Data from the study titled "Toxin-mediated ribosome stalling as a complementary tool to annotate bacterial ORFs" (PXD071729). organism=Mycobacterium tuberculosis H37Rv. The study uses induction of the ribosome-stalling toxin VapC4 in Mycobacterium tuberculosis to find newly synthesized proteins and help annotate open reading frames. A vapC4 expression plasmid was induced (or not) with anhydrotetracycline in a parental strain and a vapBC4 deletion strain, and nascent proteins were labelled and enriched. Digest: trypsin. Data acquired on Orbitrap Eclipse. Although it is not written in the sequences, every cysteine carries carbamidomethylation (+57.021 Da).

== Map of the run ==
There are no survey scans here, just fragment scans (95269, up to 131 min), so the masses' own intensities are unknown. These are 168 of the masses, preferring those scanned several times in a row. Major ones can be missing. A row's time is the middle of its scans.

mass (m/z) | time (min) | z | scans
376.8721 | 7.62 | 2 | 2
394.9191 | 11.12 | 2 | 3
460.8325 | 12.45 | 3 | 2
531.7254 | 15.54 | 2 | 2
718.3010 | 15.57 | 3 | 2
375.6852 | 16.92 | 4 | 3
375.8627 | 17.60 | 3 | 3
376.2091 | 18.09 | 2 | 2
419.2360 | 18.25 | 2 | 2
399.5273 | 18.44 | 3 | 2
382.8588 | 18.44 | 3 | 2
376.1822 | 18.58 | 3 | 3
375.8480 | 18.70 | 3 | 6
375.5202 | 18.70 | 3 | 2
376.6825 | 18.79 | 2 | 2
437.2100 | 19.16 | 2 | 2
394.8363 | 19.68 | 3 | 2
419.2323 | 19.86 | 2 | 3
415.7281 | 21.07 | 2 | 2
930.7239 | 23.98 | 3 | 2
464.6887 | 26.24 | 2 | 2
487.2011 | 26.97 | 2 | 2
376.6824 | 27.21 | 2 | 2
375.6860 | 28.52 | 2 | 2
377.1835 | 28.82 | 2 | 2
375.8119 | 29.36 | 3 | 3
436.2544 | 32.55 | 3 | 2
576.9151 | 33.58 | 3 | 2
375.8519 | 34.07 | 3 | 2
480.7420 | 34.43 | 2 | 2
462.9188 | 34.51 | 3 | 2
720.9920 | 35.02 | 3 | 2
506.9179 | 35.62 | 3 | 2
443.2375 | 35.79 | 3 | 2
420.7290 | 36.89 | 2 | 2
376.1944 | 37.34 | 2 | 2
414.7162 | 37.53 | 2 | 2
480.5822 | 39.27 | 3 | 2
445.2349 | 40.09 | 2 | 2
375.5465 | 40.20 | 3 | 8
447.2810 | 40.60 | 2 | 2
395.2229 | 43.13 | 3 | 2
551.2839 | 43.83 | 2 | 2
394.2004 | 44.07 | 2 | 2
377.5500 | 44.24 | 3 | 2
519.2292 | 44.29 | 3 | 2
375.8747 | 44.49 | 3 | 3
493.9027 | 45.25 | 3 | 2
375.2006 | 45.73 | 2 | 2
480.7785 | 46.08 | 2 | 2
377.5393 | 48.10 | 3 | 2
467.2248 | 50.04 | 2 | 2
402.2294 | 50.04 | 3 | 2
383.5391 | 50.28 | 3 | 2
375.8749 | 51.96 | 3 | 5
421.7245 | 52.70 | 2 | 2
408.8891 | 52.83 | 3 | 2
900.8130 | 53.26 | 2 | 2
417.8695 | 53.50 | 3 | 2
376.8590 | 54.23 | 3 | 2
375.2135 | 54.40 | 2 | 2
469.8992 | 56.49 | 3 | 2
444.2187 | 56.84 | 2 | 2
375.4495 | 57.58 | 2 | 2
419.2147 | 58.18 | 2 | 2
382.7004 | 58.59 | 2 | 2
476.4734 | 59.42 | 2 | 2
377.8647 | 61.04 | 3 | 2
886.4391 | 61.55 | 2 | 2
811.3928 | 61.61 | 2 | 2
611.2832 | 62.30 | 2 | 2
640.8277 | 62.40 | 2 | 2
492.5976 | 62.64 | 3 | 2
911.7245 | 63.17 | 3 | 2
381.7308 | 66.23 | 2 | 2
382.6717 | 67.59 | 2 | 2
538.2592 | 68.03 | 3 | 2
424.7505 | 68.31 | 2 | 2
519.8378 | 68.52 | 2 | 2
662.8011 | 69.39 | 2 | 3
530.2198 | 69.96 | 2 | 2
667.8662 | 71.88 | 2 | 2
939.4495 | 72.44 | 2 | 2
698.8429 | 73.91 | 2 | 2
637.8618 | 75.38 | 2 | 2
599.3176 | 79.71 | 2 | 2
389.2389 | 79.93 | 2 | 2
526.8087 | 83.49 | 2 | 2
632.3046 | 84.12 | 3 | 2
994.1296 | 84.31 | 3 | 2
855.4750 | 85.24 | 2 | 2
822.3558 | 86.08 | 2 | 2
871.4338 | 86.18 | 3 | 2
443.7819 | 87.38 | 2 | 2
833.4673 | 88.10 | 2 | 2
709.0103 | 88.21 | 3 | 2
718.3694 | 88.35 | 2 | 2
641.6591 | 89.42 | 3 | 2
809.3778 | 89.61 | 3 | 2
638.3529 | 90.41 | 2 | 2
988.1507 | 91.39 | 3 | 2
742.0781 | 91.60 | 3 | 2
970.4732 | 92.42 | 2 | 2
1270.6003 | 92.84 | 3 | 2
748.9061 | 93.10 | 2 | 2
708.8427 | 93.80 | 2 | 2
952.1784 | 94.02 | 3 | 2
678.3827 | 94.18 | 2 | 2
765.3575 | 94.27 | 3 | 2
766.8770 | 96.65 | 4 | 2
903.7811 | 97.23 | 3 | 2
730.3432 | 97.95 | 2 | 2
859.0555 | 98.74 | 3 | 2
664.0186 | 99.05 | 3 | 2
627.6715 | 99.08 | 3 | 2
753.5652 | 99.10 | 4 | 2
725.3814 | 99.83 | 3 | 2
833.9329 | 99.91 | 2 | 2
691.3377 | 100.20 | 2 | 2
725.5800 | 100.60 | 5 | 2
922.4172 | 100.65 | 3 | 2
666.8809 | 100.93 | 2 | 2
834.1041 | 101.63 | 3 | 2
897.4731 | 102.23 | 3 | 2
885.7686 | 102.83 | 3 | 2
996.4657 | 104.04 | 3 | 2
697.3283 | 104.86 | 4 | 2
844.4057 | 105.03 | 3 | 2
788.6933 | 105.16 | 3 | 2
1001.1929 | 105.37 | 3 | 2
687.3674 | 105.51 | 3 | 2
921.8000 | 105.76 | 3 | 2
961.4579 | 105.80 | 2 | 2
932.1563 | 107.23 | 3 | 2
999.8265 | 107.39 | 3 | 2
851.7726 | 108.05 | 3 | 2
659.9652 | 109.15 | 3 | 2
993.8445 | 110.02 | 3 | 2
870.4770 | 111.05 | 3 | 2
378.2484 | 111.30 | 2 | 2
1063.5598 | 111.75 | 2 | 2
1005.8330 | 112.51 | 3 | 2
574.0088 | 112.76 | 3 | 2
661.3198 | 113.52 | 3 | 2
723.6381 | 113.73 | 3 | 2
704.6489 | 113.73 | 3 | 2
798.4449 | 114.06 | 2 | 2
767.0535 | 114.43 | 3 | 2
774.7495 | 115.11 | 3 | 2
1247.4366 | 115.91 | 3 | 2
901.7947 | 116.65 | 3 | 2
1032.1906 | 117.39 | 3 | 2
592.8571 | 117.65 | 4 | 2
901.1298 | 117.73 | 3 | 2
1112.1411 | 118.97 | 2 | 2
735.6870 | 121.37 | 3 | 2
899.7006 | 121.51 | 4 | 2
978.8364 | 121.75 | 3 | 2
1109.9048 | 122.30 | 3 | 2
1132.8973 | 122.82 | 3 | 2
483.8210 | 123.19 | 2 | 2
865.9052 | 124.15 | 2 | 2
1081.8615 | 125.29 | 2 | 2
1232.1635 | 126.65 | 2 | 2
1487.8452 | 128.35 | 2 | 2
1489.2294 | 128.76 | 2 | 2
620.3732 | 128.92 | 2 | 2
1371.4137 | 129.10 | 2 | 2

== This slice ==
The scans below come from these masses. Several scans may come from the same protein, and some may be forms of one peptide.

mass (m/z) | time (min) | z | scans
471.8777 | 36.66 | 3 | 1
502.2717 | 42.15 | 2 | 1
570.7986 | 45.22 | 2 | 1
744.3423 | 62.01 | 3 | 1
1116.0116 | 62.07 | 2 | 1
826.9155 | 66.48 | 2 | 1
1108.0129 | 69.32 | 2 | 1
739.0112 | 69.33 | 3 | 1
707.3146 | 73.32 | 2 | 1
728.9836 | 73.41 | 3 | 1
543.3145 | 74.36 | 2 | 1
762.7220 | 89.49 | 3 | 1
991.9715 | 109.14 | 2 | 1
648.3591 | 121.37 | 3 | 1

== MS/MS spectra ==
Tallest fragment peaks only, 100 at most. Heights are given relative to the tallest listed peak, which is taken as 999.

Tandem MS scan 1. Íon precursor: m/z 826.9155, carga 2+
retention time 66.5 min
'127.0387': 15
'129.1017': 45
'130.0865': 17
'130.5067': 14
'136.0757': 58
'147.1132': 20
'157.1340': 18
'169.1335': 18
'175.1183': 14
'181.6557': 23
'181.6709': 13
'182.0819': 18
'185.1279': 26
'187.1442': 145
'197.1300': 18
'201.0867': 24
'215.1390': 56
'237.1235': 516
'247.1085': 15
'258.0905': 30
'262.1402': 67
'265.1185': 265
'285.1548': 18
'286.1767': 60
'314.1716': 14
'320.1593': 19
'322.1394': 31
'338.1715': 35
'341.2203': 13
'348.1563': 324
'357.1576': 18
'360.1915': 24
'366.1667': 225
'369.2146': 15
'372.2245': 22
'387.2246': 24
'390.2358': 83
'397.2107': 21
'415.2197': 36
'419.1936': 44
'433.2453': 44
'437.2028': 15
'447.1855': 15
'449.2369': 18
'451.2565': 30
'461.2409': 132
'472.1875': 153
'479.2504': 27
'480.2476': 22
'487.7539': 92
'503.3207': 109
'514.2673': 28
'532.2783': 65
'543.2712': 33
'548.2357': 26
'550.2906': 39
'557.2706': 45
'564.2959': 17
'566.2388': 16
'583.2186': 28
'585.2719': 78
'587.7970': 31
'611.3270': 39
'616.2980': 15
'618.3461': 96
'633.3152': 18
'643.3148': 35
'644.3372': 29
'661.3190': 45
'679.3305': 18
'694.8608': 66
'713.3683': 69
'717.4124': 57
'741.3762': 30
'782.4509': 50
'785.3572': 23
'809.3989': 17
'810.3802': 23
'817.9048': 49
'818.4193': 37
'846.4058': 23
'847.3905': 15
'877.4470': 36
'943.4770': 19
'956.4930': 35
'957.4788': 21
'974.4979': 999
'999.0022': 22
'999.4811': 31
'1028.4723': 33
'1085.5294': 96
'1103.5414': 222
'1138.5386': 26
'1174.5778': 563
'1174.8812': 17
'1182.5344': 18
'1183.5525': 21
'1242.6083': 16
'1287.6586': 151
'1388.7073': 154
ID: TYTIAEPCVDIKDK
Confidence in the match: 99%
Also possible: -
Labelled peaks:
129.10	y_1-H2O
130.09	y_1-NH3
136.08	immonium Y
147.11	y_1
157.13	IA-CO internal
185.13	IA internal
187.14	TI-CO internal
197.13	TI-H2O internal
201.09	AE internal
215.14	TI internal
237.12	a_2
247.11	b_2-H2O
258.09	PC internal
262.14	y_2
265.12	b_2
286.18	TIA internal
314.17	IAE internal
338.17	a_3
348.16	b_3-H2O
357.16	PCV internal
366.17	b_3
372.22	y_3-H2O
390.24	y_3
415.22	TIAE internal
449.24	YTIA internal
451.26	a_4
461.24	b_4-H2O
472.19	PCVD internal
479.25	b_4
487.75	y_8++
503.32	y_4
532.28	b_5-H2O
543.27	y_9-H2O++
550.29	b_5
585.27	PCVDI internal
587.80	y_10++
618.35	y_5
644.34	y_11++
661.32	b_6-H2O
679.33	b_6
694.86	y_12++
713.37	PCVDIK internal
717.41	y_6
817.90	p-H2O++
877.45	y_7
956.49	y_8-H2O
957.48	y_8-NH3
974.50	y_8
1085.53	y_9-H2O
1103.54	y_9
1174.58	y_10
1287.66	y_11
1388.71	y_12

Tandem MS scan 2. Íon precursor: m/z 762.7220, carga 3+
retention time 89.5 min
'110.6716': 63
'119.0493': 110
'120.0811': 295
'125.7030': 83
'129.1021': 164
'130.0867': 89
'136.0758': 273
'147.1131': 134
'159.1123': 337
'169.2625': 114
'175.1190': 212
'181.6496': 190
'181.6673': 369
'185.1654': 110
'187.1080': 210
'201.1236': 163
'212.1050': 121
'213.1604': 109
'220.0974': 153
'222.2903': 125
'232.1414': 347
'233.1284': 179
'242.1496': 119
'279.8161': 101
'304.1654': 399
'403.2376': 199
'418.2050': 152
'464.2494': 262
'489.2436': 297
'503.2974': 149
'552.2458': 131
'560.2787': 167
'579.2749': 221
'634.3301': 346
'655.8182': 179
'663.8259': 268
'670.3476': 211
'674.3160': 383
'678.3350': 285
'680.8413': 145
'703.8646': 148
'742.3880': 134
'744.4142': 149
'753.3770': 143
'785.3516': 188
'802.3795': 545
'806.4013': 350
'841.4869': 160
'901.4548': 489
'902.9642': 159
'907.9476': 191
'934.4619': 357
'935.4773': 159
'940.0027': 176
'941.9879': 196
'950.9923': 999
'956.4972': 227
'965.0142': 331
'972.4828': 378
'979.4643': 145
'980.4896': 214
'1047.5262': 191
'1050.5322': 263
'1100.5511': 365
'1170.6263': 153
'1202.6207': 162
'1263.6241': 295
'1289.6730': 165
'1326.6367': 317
ID: GVFVLAATSNPEGAAVQNAAADGR
Confidence in the match: 99%
Also possible: -
Labelled peaks:
120.08	immonium F
129.10	a_2
175.12	y_1
232.14	y_2
242.15	AAV internal
304.17	b_3
403.24	b_4
418.21	y_4
489.24	y_5
560.28	y_6
663.83	y_14++
674.32	y_7
785.35	y_8-NH3
802.38	y_8
901.45	y_9
972.48	y_10
1100.55	y_12
1326.64	y_14

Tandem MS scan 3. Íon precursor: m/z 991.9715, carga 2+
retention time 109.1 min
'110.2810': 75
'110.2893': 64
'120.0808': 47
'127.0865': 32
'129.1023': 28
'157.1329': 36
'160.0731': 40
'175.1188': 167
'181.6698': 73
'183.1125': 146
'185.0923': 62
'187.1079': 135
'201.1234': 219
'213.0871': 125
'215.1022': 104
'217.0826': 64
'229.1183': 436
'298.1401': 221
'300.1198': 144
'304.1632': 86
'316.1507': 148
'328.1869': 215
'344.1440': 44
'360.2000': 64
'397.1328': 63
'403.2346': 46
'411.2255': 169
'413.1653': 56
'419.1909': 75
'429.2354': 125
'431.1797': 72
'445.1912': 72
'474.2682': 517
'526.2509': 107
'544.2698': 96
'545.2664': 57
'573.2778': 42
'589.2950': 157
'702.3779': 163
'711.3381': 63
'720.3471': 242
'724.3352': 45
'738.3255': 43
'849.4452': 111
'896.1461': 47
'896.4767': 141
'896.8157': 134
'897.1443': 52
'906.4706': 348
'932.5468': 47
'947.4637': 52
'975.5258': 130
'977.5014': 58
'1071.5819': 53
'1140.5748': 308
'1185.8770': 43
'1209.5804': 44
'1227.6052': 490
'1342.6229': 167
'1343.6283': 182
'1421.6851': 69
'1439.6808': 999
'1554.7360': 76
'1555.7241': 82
ID: LDVTDPDSFSGFLDAVER
Confidence in the match: 99%
Also possible: -
Labelled peaks:
120.08	immonium F
175.12	y_1
185.09	DP-CO internal
187.11	DV-CO internal
201.12	a_2
213.09	DP internal
215.10	DV internal
217.08	TD internal
229.12	b_2
298.14	DVT-H2O internal
300.12	PDS internal
304.16	y_2
316.15	DVT internal
328.19	b_3
403.23	y_3
411.23	b_4-H2O
429.24	b_4
431.18	DVTD internal
474.27	y_4
526.25	b_5-H2O
544.27	b_5
589.30	y_5
702.38	y_6
711.34	y_13-H2O++
720.35	y_13++
738.33	b_7-H2O
849.45	y_7
906.47	y_8
1140.57	y_10
1209.58	y_11-H2O
1227.61	y_11
1342.62	y_12
1343.63	y_12 M+1
1421.69	y_13-H2O
1439.68	y_13

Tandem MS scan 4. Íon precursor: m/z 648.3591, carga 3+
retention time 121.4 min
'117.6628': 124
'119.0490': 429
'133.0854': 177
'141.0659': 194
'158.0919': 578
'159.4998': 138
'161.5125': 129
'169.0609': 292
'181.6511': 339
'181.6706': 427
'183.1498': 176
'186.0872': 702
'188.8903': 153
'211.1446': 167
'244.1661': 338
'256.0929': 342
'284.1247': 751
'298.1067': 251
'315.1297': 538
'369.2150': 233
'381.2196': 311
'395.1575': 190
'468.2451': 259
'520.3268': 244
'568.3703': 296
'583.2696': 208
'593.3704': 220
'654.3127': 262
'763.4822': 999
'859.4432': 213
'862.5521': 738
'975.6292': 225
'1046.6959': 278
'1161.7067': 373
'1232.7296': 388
ID: NAEPADIADAIVGLIVHPK
Confidence in the match: 99%
Also possible: -
Labelled peaks:
158.09	a_2
169.06	b_2-NH3
186.09	b_2
244.17	y_2
284.12	PAD internal
298.11	b_3-NH3
315.13	b_3
381.22	y_3
395.16	b_4-NH3
468.25	PADIA internal
583.27	PADIAD internal
593.37	y_5
763.48	y_7
862.55	y_8
975.63	y_9
1161.71	y_11
1232.73	y_12

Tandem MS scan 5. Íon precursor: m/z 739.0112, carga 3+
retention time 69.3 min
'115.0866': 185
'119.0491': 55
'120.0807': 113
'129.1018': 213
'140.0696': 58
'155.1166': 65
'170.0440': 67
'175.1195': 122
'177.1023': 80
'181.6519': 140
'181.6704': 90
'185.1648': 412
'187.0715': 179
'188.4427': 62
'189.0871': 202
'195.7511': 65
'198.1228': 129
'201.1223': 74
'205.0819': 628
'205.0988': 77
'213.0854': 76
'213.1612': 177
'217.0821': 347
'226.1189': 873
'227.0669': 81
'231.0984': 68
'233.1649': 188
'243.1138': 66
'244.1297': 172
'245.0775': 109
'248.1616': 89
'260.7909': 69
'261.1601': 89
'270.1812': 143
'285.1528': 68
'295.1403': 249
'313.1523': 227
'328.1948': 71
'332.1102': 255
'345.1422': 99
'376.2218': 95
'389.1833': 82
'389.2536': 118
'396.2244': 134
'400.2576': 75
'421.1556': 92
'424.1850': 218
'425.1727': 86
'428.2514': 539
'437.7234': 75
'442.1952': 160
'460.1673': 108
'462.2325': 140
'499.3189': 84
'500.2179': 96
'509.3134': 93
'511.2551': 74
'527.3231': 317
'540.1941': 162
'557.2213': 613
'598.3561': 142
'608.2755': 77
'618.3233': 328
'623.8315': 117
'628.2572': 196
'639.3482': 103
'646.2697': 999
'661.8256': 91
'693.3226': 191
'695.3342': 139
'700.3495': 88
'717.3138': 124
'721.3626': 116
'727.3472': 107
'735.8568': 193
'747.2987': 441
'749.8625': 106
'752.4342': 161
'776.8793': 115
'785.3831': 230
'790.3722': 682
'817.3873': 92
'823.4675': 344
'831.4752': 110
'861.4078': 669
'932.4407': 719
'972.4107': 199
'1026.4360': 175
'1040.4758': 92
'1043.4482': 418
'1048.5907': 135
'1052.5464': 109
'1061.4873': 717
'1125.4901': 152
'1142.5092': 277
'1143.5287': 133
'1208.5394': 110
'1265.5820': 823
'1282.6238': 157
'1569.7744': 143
ID: VGMTENDPQAVKDLAPQSEDA
Confidence in the match: 99%
Also possible: -
Labelled peaks:
129.10	a_2
187.07	y_2-H2O
205.08	y_2
295.14	PQS-H2O internal
313.15	PQS internal
332.11	SED internal
345.14	TEN internal
389.18	b_4
396.22	PQAV internal
421.16	y_4
428.25	KDLA internal
442.20	PQSE internal
460.17	TEND internal
500.22	b_5-H2O
557.22	PQSED internal
628.26	y_6-H2O
639.35	PQAVKD internal
646.27	y_6
693.32	b_13++
717.31	y_7
747.30	b_7
749.86	b_14++
776.88	b_15-NH3++
785.38	b_15++
932.44	b_18-H2O++
972.41	b_9
1043.45	b_10
1125.49	b_11-NH3
1142.51	b_11
1569.77	b_15

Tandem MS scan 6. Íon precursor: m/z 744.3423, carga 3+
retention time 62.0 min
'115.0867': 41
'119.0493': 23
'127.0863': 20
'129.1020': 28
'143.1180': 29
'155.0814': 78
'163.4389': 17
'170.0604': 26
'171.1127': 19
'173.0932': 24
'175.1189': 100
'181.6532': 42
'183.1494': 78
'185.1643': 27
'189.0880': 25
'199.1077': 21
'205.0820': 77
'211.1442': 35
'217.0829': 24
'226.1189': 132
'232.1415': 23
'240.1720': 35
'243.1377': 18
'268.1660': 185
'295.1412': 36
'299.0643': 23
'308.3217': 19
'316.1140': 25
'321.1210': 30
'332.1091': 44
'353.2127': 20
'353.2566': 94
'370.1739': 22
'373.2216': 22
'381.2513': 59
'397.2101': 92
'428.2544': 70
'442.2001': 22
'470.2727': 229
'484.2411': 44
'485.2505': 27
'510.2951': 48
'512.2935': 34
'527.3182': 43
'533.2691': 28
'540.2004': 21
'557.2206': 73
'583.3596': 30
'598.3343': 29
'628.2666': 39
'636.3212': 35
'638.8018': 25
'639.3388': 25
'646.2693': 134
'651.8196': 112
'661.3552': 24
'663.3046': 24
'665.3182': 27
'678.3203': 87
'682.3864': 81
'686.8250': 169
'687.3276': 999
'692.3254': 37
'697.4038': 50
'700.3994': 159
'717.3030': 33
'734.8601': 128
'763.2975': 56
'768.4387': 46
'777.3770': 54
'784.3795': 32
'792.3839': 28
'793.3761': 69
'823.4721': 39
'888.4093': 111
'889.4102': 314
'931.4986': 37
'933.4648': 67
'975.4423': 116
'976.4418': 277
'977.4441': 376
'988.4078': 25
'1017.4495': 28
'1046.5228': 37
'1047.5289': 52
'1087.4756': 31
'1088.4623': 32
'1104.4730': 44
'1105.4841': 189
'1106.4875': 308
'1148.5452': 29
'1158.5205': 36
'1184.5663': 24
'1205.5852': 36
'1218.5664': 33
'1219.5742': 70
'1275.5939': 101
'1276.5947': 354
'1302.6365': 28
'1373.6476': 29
Against scan 5, the neutral mass is about 15.99 Da heavier. Shared peaks include scan 5's y_2, y_6 and y_7. Moved by the same mass, divided by the ion's charge: scan 5's b_7 to 763.30, b_9 to 988.41, b_11 to 1158.52, b_15++ to 793.38.
ID: VGM(ox)TENDPQAVKDLAPQSEDA
Confidence in the match: 90%
Also possible: -
Labelled peaks:
129.10	a_2
205.08	y_2
316.11	y_3-H2O
628.27	y_6-H2O
646.27	y_6
692.33	b_13-H2O++
717.30	y_7
734.86	y_14++
763.30	b_7
784.38	b_15-H2O++
792.38	y_15++
793.38	b_15++
988.41	b_9
1158.52	b_11
Likely co-fragmented peptide: LPGLESPEEESAAR, 2+, precursor 742.87. Ions: y_1 175.12, b_2 211.14, b_3 268.17, b_4 381.25, b_5 510.30, y_5 533.27, y_8 888.41, y_9 975.44

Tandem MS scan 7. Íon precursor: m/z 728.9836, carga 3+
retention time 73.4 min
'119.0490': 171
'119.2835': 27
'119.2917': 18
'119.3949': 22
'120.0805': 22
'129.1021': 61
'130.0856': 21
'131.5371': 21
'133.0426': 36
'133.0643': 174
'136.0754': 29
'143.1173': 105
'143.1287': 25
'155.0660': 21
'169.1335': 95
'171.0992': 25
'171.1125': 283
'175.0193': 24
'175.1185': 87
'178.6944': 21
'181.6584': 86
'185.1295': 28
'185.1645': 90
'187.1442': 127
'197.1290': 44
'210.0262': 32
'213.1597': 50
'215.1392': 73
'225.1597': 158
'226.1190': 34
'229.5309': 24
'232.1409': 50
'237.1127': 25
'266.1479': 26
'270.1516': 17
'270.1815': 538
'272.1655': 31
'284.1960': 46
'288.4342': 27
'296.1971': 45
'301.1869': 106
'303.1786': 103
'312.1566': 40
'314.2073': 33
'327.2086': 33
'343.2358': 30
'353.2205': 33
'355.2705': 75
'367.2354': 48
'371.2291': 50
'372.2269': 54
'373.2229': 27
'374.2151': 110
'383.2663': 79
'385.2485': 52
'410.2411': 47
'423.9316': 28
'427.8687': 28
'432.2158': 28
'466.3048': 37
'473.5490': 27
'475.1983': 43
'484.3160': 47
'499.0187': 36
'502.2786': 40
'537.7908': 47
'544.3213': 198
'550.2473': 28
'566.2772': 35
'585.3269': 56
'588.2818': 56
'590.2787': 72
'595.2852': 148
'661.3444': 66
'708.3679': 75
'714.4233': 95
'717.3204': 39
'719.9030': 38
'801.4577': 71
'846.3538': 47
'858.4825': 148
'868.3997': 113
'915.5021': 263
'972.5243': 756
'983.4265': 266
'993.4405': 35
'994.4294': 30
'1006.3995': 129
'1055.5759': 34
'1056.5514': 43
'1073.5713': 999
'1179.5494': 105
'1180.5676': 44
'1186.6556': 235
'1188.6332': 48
ID: DKACIEECPVDCIYEGAR
Confidence in the match: 99%
Also possible: -
Labelled peaks:
133.04	immonium C(cam)
136.08	immonium Y
175.12	y_1
226.12	b_2-H2O
303.18	y_3
475.20	b_4
588.28	b_5
590.28	y_10++
595.29	y_5
708.37	y_6
717.32	b_6
868.40	y_7
983.43	y_8
1006.40	b_8
1179.55	y_10
Likely co-fragmented peptide: VAVITGGGSGIGLAAGR, 2+, precursor 728.42. Ions: b_2 171.11, y_2 232.14, b_3 270.18, y_4 374.22, b_4 383.27, b_5 484.32, y_6 544.32, y_8 714.42, y_9 801.46, y_10 858.48, y_11 915.50, y_12 972.52, y_13 1073.57, y_14 1186.66

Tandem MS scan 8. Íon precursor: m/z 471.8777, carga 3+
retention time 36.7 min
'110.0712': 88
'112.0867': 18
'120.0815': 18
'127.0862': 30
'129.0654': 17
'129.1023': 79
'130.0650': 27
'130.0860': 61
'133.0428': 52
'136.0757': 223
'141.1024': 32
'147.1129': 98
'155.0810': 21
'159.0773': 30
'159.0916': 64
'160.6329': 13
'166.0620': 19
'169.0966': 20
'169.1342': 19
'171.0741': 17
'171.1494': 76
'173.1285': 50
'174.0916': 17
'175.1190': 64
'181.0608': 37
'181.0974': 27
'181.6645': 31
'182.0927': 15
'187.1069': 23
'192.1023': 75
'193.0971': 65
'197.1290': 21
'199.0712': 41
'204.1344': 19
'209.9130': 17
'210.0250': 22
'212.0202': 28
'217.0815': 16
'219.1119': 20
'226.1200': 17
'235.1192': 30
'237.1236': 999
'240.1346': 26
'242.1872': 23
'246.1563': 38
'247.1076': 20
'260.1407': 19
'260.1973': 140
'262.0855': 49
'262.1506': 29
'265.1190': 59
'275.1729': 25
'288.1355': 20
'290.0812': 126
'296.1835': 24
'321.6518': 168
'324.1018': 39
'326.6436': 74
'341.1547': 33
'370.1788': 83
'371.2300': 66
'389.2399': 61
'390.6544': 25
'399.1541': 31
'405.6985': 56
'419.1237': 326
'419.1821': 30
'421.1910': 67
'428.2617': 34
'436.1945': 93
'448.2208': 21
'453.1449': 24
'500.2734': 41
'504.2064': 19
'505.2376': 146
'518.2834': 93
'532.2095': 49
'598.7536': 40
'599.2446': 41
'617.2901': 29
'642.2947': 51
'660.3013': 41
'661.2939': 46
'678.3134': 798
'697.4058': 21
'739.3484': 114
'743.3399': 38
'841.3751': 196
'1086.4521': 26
ID: ESGADLDLDMYGK
Confidence in the match: 90%
Also possible: -
Labelled peaks:
129.10	y_1-H2O
130.09	y_1-NH3
136.08	immonium Y
147.11	y_1
187.11	y_2-NH3
199.07	b_2-H2O
204.13	y_2
217.08	b_2
421.19	y_7++
841.38	y_7

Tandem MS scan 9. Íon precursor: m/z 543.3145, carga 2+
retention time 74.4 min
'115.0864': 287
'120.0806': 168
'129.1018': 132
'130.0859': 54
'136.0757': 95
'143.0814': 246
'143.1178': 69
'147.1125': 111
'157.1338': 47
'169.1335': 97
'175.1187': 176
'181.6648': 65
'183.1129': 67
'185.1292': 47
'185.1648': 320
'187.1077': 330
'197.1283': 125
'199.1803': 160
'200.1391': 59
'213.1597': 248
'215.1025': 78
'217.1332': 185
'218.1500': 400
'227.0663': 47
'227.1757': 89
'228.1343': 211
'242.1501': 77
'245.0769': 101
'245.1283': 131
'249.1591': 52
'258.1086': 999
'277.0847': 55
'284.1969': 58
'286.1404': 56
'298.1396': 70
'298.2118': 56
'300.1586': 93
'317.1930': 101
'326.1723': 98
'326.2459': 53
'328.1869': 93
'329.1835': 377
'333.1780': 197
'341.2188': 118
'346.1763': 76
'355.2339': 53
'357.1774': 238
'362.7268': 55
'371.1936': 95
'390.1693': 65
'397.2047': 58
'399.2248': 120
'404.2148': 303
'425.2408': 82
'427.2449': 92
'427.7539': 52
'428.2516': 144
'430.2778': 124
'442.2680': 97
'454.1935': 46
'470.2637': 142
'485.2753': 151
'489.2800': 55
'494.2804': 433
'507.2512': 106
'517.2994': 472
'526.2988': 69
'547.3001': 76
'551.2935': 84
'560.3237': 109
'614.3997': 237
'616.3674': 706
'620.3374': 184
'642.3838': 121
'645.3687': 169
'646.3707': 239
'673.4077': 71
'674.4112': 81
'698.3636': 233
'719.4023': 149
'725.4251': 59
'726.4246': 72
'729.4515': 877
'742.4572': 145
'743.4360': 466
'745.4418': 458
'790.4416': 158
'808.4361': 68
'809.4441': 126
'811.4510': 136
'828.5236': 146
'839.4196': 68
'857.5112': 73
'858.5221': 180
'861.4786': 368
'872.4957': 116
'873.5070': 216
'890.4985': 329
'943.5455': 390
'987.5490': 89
ID: AADVLVLADAK
Confidence in the match: 99%
Also possible: -
Labelled peaks:
115.09	a_2
129.10	y_1-H2O
130.09	y_1-NH3
143.08	b_2
147.11	y_1
200.14	y_2-H2O
218.15	y_2
258.11	b_3
284.20	VLA internal
286.14	ADV internal
300.16	LAD internal
326.25	LVL internal
328.19	DVL internal
329.18	a_4
333.18	y_3
357.18	b_4
371.19	LADA internal
399.22	ADVL internal
404.21	y_4
442.27	a_5
470.26	b_5
517.30	y_5
616.37	y_6
729.45	y_7
828.52	y_8
943.55	y_9
Likely co-fragmented peptide: EDVQALLAAR, 2+, precursor 543.30. Ions: y_1 175.12, b_2 245.08, y_3 317.19, y_4 430.28, y_6 614.40, y_7 742.46

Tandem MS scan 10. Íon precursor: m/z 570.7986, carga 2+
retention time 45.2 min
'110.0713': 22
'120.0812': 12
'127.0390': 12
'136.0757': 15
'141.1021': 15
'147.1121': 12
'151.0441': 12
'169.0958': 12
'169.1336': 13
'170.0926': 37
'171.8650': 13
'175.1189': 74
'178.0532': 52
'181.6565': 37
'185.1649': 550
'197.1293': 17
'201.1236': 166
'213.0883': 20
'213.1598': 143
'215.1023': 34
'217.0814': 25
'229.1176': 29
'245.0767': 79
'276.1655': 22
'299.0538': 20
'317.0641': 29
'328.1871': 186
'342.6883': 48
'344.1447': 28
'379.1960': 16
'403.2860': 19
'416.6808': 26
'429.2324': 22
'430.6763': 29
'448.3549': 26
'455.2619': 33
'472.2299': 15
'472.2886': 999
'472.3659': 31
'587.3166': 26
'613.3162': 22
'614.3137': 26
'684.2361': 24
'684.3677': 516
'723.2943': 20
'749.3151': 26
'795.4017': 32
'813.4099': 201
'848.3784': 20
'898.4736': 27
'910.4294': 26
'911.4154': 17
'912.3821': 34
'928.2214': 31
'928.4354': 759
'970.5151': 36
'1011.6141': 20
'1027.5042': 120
ID: IVDEPDPVTR
Confidence in the match: 99%
Also possible: -
Labelled peaks:
169.13	PV-CO internal
175.12	y_1
185.16	a_2
197.13	PV internal
201.12	VT internal
213.09	PD internal
213.16	b_2
215.10	VD internal
217.08	DE-CO internal
245.08	DE internal
276.17	y_2
328.19	b_3
342.69	y_6++
344.14	VDE internal
455.26	y_4-NH3
472.29	y_4
587.32	y_5
684.37	y_6
795.40	y_7-H2O
813.41	y_7
910.43	y_8-H2O
911.42	y_8-NH3
928.44	y_8
1027.50	y_9

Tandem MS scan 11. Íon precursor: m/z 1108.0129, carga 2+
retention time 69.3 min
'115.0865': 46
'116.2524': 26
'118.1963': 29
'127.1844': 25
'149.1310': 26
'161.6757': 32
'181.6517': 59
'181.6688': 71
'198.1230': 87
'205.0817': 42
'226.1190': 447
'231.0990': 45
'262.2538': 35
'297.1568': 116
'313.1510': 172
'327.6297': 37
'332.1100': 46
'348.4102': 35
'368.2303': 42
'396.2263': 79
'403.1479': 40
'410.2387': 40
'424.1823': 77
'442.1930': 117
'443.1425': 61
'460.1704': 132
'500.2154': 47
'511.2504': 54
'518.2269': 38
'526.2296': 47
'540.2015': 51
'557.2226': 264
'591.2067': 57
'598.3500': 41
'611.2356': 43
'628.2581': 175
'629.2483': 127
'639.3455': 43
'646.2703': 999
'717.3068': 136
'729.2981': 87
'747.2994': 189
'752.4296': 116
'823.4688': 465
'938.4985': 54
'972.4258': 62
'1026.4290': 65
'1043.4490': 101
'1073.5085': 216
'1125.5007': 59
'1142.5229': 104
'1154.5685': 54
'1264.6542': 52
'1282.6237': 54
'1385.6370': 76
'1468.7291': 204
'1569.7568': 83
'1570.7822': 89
The same neutral mass as scan 5, at another charge and at about the same time. Shared peaks include that scan's b_7, b_10, b_11, b_15, y_2, y_6 and y_7.
ID: VGMTENDPQAVKDLAPQSEDA
Confidence in the match: 90%
Also possible: -
Labelled peaks:
198.12	PQ-CO internal
205.08	y_2
226.12	PQ internal
231.10	TE internal
297.16	PQA internal
313.15	PQS internal
332.11	SED internal
396.23	PQAV internal
403.15	y_4-H2O
410.24	LAPQ internal
442.19	PQSE internal
460.17	TEND internal
500.22	b_5-H2O
518.23	b_5
557.22	PQSED internal
628.26	y_6-H2O
629.25	y_6-NH3
639.35	PQAVKD internal
646.27	y_6
717.31	y_7
729.30	b_7-H2O
747.30	b_7
1026.43	b_10-NH3
1043.45	b_10
1073.51	y_10
1125.50	b_11-NH3
1142.52	b_11
1154.57	y_11-H2O
1385.64	b_13
1468.73	y_14
1569.76	b_15

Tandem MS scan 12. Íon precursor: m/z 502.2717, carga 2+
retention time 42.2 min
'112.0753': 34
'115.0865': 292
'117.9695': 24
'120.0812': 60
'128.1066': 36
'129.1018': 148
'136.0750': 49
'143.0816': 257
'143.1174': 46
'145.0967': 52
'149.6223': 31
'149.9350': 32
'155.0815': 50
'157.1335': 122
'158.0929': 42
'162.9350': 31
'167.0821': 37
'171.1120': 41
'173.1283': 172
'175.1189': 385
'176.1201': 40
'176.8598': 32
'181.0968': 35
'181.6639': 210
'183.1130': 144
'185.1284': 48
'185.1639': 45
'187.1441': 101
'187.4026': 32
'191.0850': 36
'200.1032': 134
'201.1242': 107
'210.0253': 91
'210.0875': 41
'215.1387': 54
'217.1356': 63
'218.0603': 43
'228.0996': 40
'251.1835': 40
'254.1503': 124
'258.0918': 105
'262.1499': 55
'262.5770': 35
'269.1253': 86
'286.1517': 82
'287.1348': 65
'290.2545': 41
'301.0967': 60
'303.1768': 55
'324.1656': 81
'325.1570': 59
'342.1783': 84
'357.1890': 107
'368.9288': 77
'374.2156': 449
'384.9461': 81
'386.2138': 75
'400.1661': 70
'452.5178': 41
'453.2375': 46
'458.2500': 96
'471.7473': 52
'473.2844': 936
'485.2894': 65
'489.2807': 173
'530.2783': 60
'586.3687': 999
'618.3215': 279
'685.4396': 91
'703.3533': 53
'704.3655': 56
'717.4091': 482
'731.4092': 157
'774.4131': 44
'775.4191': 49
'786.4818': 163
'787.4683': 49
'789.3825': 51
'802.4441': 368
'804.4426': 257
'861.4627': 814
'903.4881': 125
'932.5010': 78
ID: AAGSMIVAQR
Confidence in the match: 99%
Also possible: -
Labelled peaks:
115.09	a_2
143.08	b_2
143.12	VA-CO internal
158.09	y_1-NH3
171.11	VA internal
175.12	y_1
176.12	y_1 M+1
200.10	b_3
269.13	b_4-H2O
286.15	y_2-NH3
287.13	b_4
303.18	y_2
357.19	y_3-NH3
374.22	y_3
400.17	b_5-H2O
473.28	y_4
586.37	y_5
717.41	y_6
804.44	y_7
861.46	y_8
932.50	y_9
Likely co-fragmented peptide: VTALESQVR, 2+, precursor 501.78. Ions: b_2 201.12, y_4 489.28, y_5 618.32, y_6 731.41, y_7 802.44, y_8 903.49

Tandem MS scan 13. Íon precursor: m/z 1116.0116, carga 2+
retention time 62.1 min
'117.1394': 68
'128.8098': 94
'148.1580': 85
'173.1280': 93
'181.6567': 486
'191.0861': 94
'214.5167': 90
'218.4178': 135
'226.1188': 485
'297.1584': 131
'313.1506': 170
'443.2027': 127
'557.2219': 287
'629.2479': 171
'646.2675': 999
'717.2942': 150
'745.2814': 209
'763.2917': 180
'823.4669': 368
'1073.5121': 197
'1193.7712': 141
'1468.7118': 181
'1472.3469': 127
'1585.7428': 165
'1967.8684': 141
Same neutral mass as scan 6, at another charge and at about the same time. Recurring here: that scan's b_7, y_6 and y_7.
ID: VGM(ox)TENDPQAVKDLAPQSEDA
Confidence in the match: 60%
Also possible: -
Labelled peaks:
226.12	PQ internal
313.15	PQS internal
557.22	PQSED internal
629.25	y_6-NH3
646.27	y_6
717.29	y_7
745.28	b_7-H2O
763.29	b_7
1073.51	y_10
1468.71	y_14
1585.74	b_15

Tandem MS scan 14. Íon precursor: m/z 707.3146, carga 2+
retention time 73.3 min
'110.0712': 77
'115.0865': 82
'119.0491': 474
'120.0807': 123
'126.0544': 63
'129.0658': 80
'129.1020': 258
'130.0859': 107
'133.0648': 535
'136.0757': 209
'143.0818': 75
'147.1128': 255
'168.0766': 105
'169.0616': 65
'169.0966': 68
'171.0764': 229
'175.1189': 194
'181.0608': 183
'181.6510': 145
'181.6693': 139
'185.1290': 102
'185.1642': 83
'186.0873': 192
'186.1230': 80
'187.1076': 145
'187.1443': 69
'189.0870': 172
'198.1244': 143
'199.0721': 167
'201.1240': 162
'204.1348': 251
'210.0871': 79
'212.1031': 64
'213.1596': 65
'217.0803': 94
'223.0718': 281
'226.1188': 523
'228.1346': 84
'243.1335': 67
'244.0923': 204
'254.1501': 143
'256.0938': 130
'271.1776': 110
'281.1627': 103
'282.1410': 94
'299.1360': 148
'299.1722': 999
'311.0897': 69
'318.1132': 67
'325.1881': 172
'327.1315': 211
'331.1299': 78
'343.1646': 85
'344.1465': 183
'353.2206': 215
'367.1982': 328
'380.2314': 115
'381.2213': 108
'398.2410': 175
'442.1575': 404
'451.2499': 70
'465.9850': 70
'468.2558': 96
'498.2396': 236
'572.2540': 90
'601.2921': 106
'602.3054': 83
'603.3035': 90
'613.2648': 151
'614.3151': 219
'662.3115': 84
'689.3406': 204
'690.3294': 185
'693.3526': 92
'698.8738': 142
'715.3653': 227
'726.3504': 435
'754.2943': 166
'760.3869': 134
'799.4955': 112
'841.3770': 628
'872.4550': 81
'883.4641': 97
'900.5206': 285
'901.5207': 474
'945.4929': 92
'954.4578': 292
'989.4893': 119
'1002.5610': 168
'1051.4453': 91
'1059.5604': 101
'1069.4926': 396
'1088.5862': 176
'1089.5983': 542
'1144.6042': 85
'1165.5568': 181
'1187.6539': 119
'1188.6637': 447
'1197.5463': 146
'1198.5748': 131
The same neutral mass as scan 8, in a different charge state, but 37 min later. The peaks in common include scan 8's b_2, y_1, y_2 and y_7.
ID: ESGADLDLDMYGK
Confidence in the match: 99%
Also possible: -
Labelled peaks:
129.10	y_1-H2O
130.09	y_1-NH3
136.08	immonium Y
147.11	y_1
186.12	y_2-H2O
187.11	y_2-NH3
189.09	a_2
199.07	b_2-H2O
204.13	y_2
217.08	b_2
244.09	GAD internal
256.09	b_3-H2O
327.13	b_4-H2O
344.15	DLD internal
367.20	y_3
442.16	b_5-H2O
498.24	y_4
613.26	y_5
726.35	y_6
841.38	y_7
954.46	y_8
1069.49	y_9
1197.55	y_11

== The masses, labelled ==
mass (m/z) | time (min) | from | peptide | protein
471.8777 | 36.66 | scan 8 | ESGADLDLDMYGK | Probable short-chain type dehydrogenase (P95150)
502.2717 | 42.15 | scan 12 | AAGSMIVAQR | Probable short-chain type dehydrogenase (P95150)
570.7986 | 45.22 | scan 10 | IVDEPDPVTR | Probable short-chain type dehydrogenase (P95150)
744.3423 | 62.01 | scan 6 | VGM(ox)TENDPQAVKDLAPQSEDA | fdxC
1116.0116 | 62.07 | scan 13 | VGM(ox)TENDPQAVKDLAPQSEDA (uncertain) | fdxC, if the peptide is right
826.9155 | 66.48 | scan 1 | TYTIAEPCVDIKDK | fdxC
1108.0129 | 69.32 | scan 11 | VGMTENDPQAVKDLAPQSEDA | fdxC
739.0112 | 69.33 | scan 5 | VGMTENDPQAVKDLAPQSEDA | fdxC
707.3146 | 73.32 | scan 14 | ESGADLDLDMYGK | Probable short-chain type dehydrogenase (P95150)
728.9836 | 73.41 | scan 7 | DKACIEECPVDCIYEGAR | fdxC
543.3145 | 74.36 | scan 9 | AADVLVLADAK | pyrF
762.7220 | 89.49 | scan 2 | GVFVLAATSNPEGAAVQNAAADGR | pyrF
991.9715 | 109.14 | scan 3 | LDVTDPDSFSGFLDAVER | Probable short-chain type dehydrogenase (P95150)
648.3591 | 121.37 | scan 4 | NAEPADIADAIVGLIVHPK | Probable short-chain type dehydrogenase (P95150)

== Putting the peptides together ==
- Scans 1, 5, 6, 7 and 11: 3 peptides of Ferredoxin (fdxC, O50433). These scans cover residues 2-31 and 88-108 of its 108 residues. Scan 13 may belong here too.
- Scans 2 and 9: 2 peptides of Orotidine 5'-phosphate decarboxylase (pyrF, P9WIU3). These scans cover residues 85-95 and 145-168 of its 274 residues.
- Scans 3, 4, 8, 10, 12 and 14: 5 peptides of Probable short-chain type dehydrogenase (Rv1865c, P95150). These scans cover residues 56-86, 106-115, 211-229 and 237-246 of its 286 residues.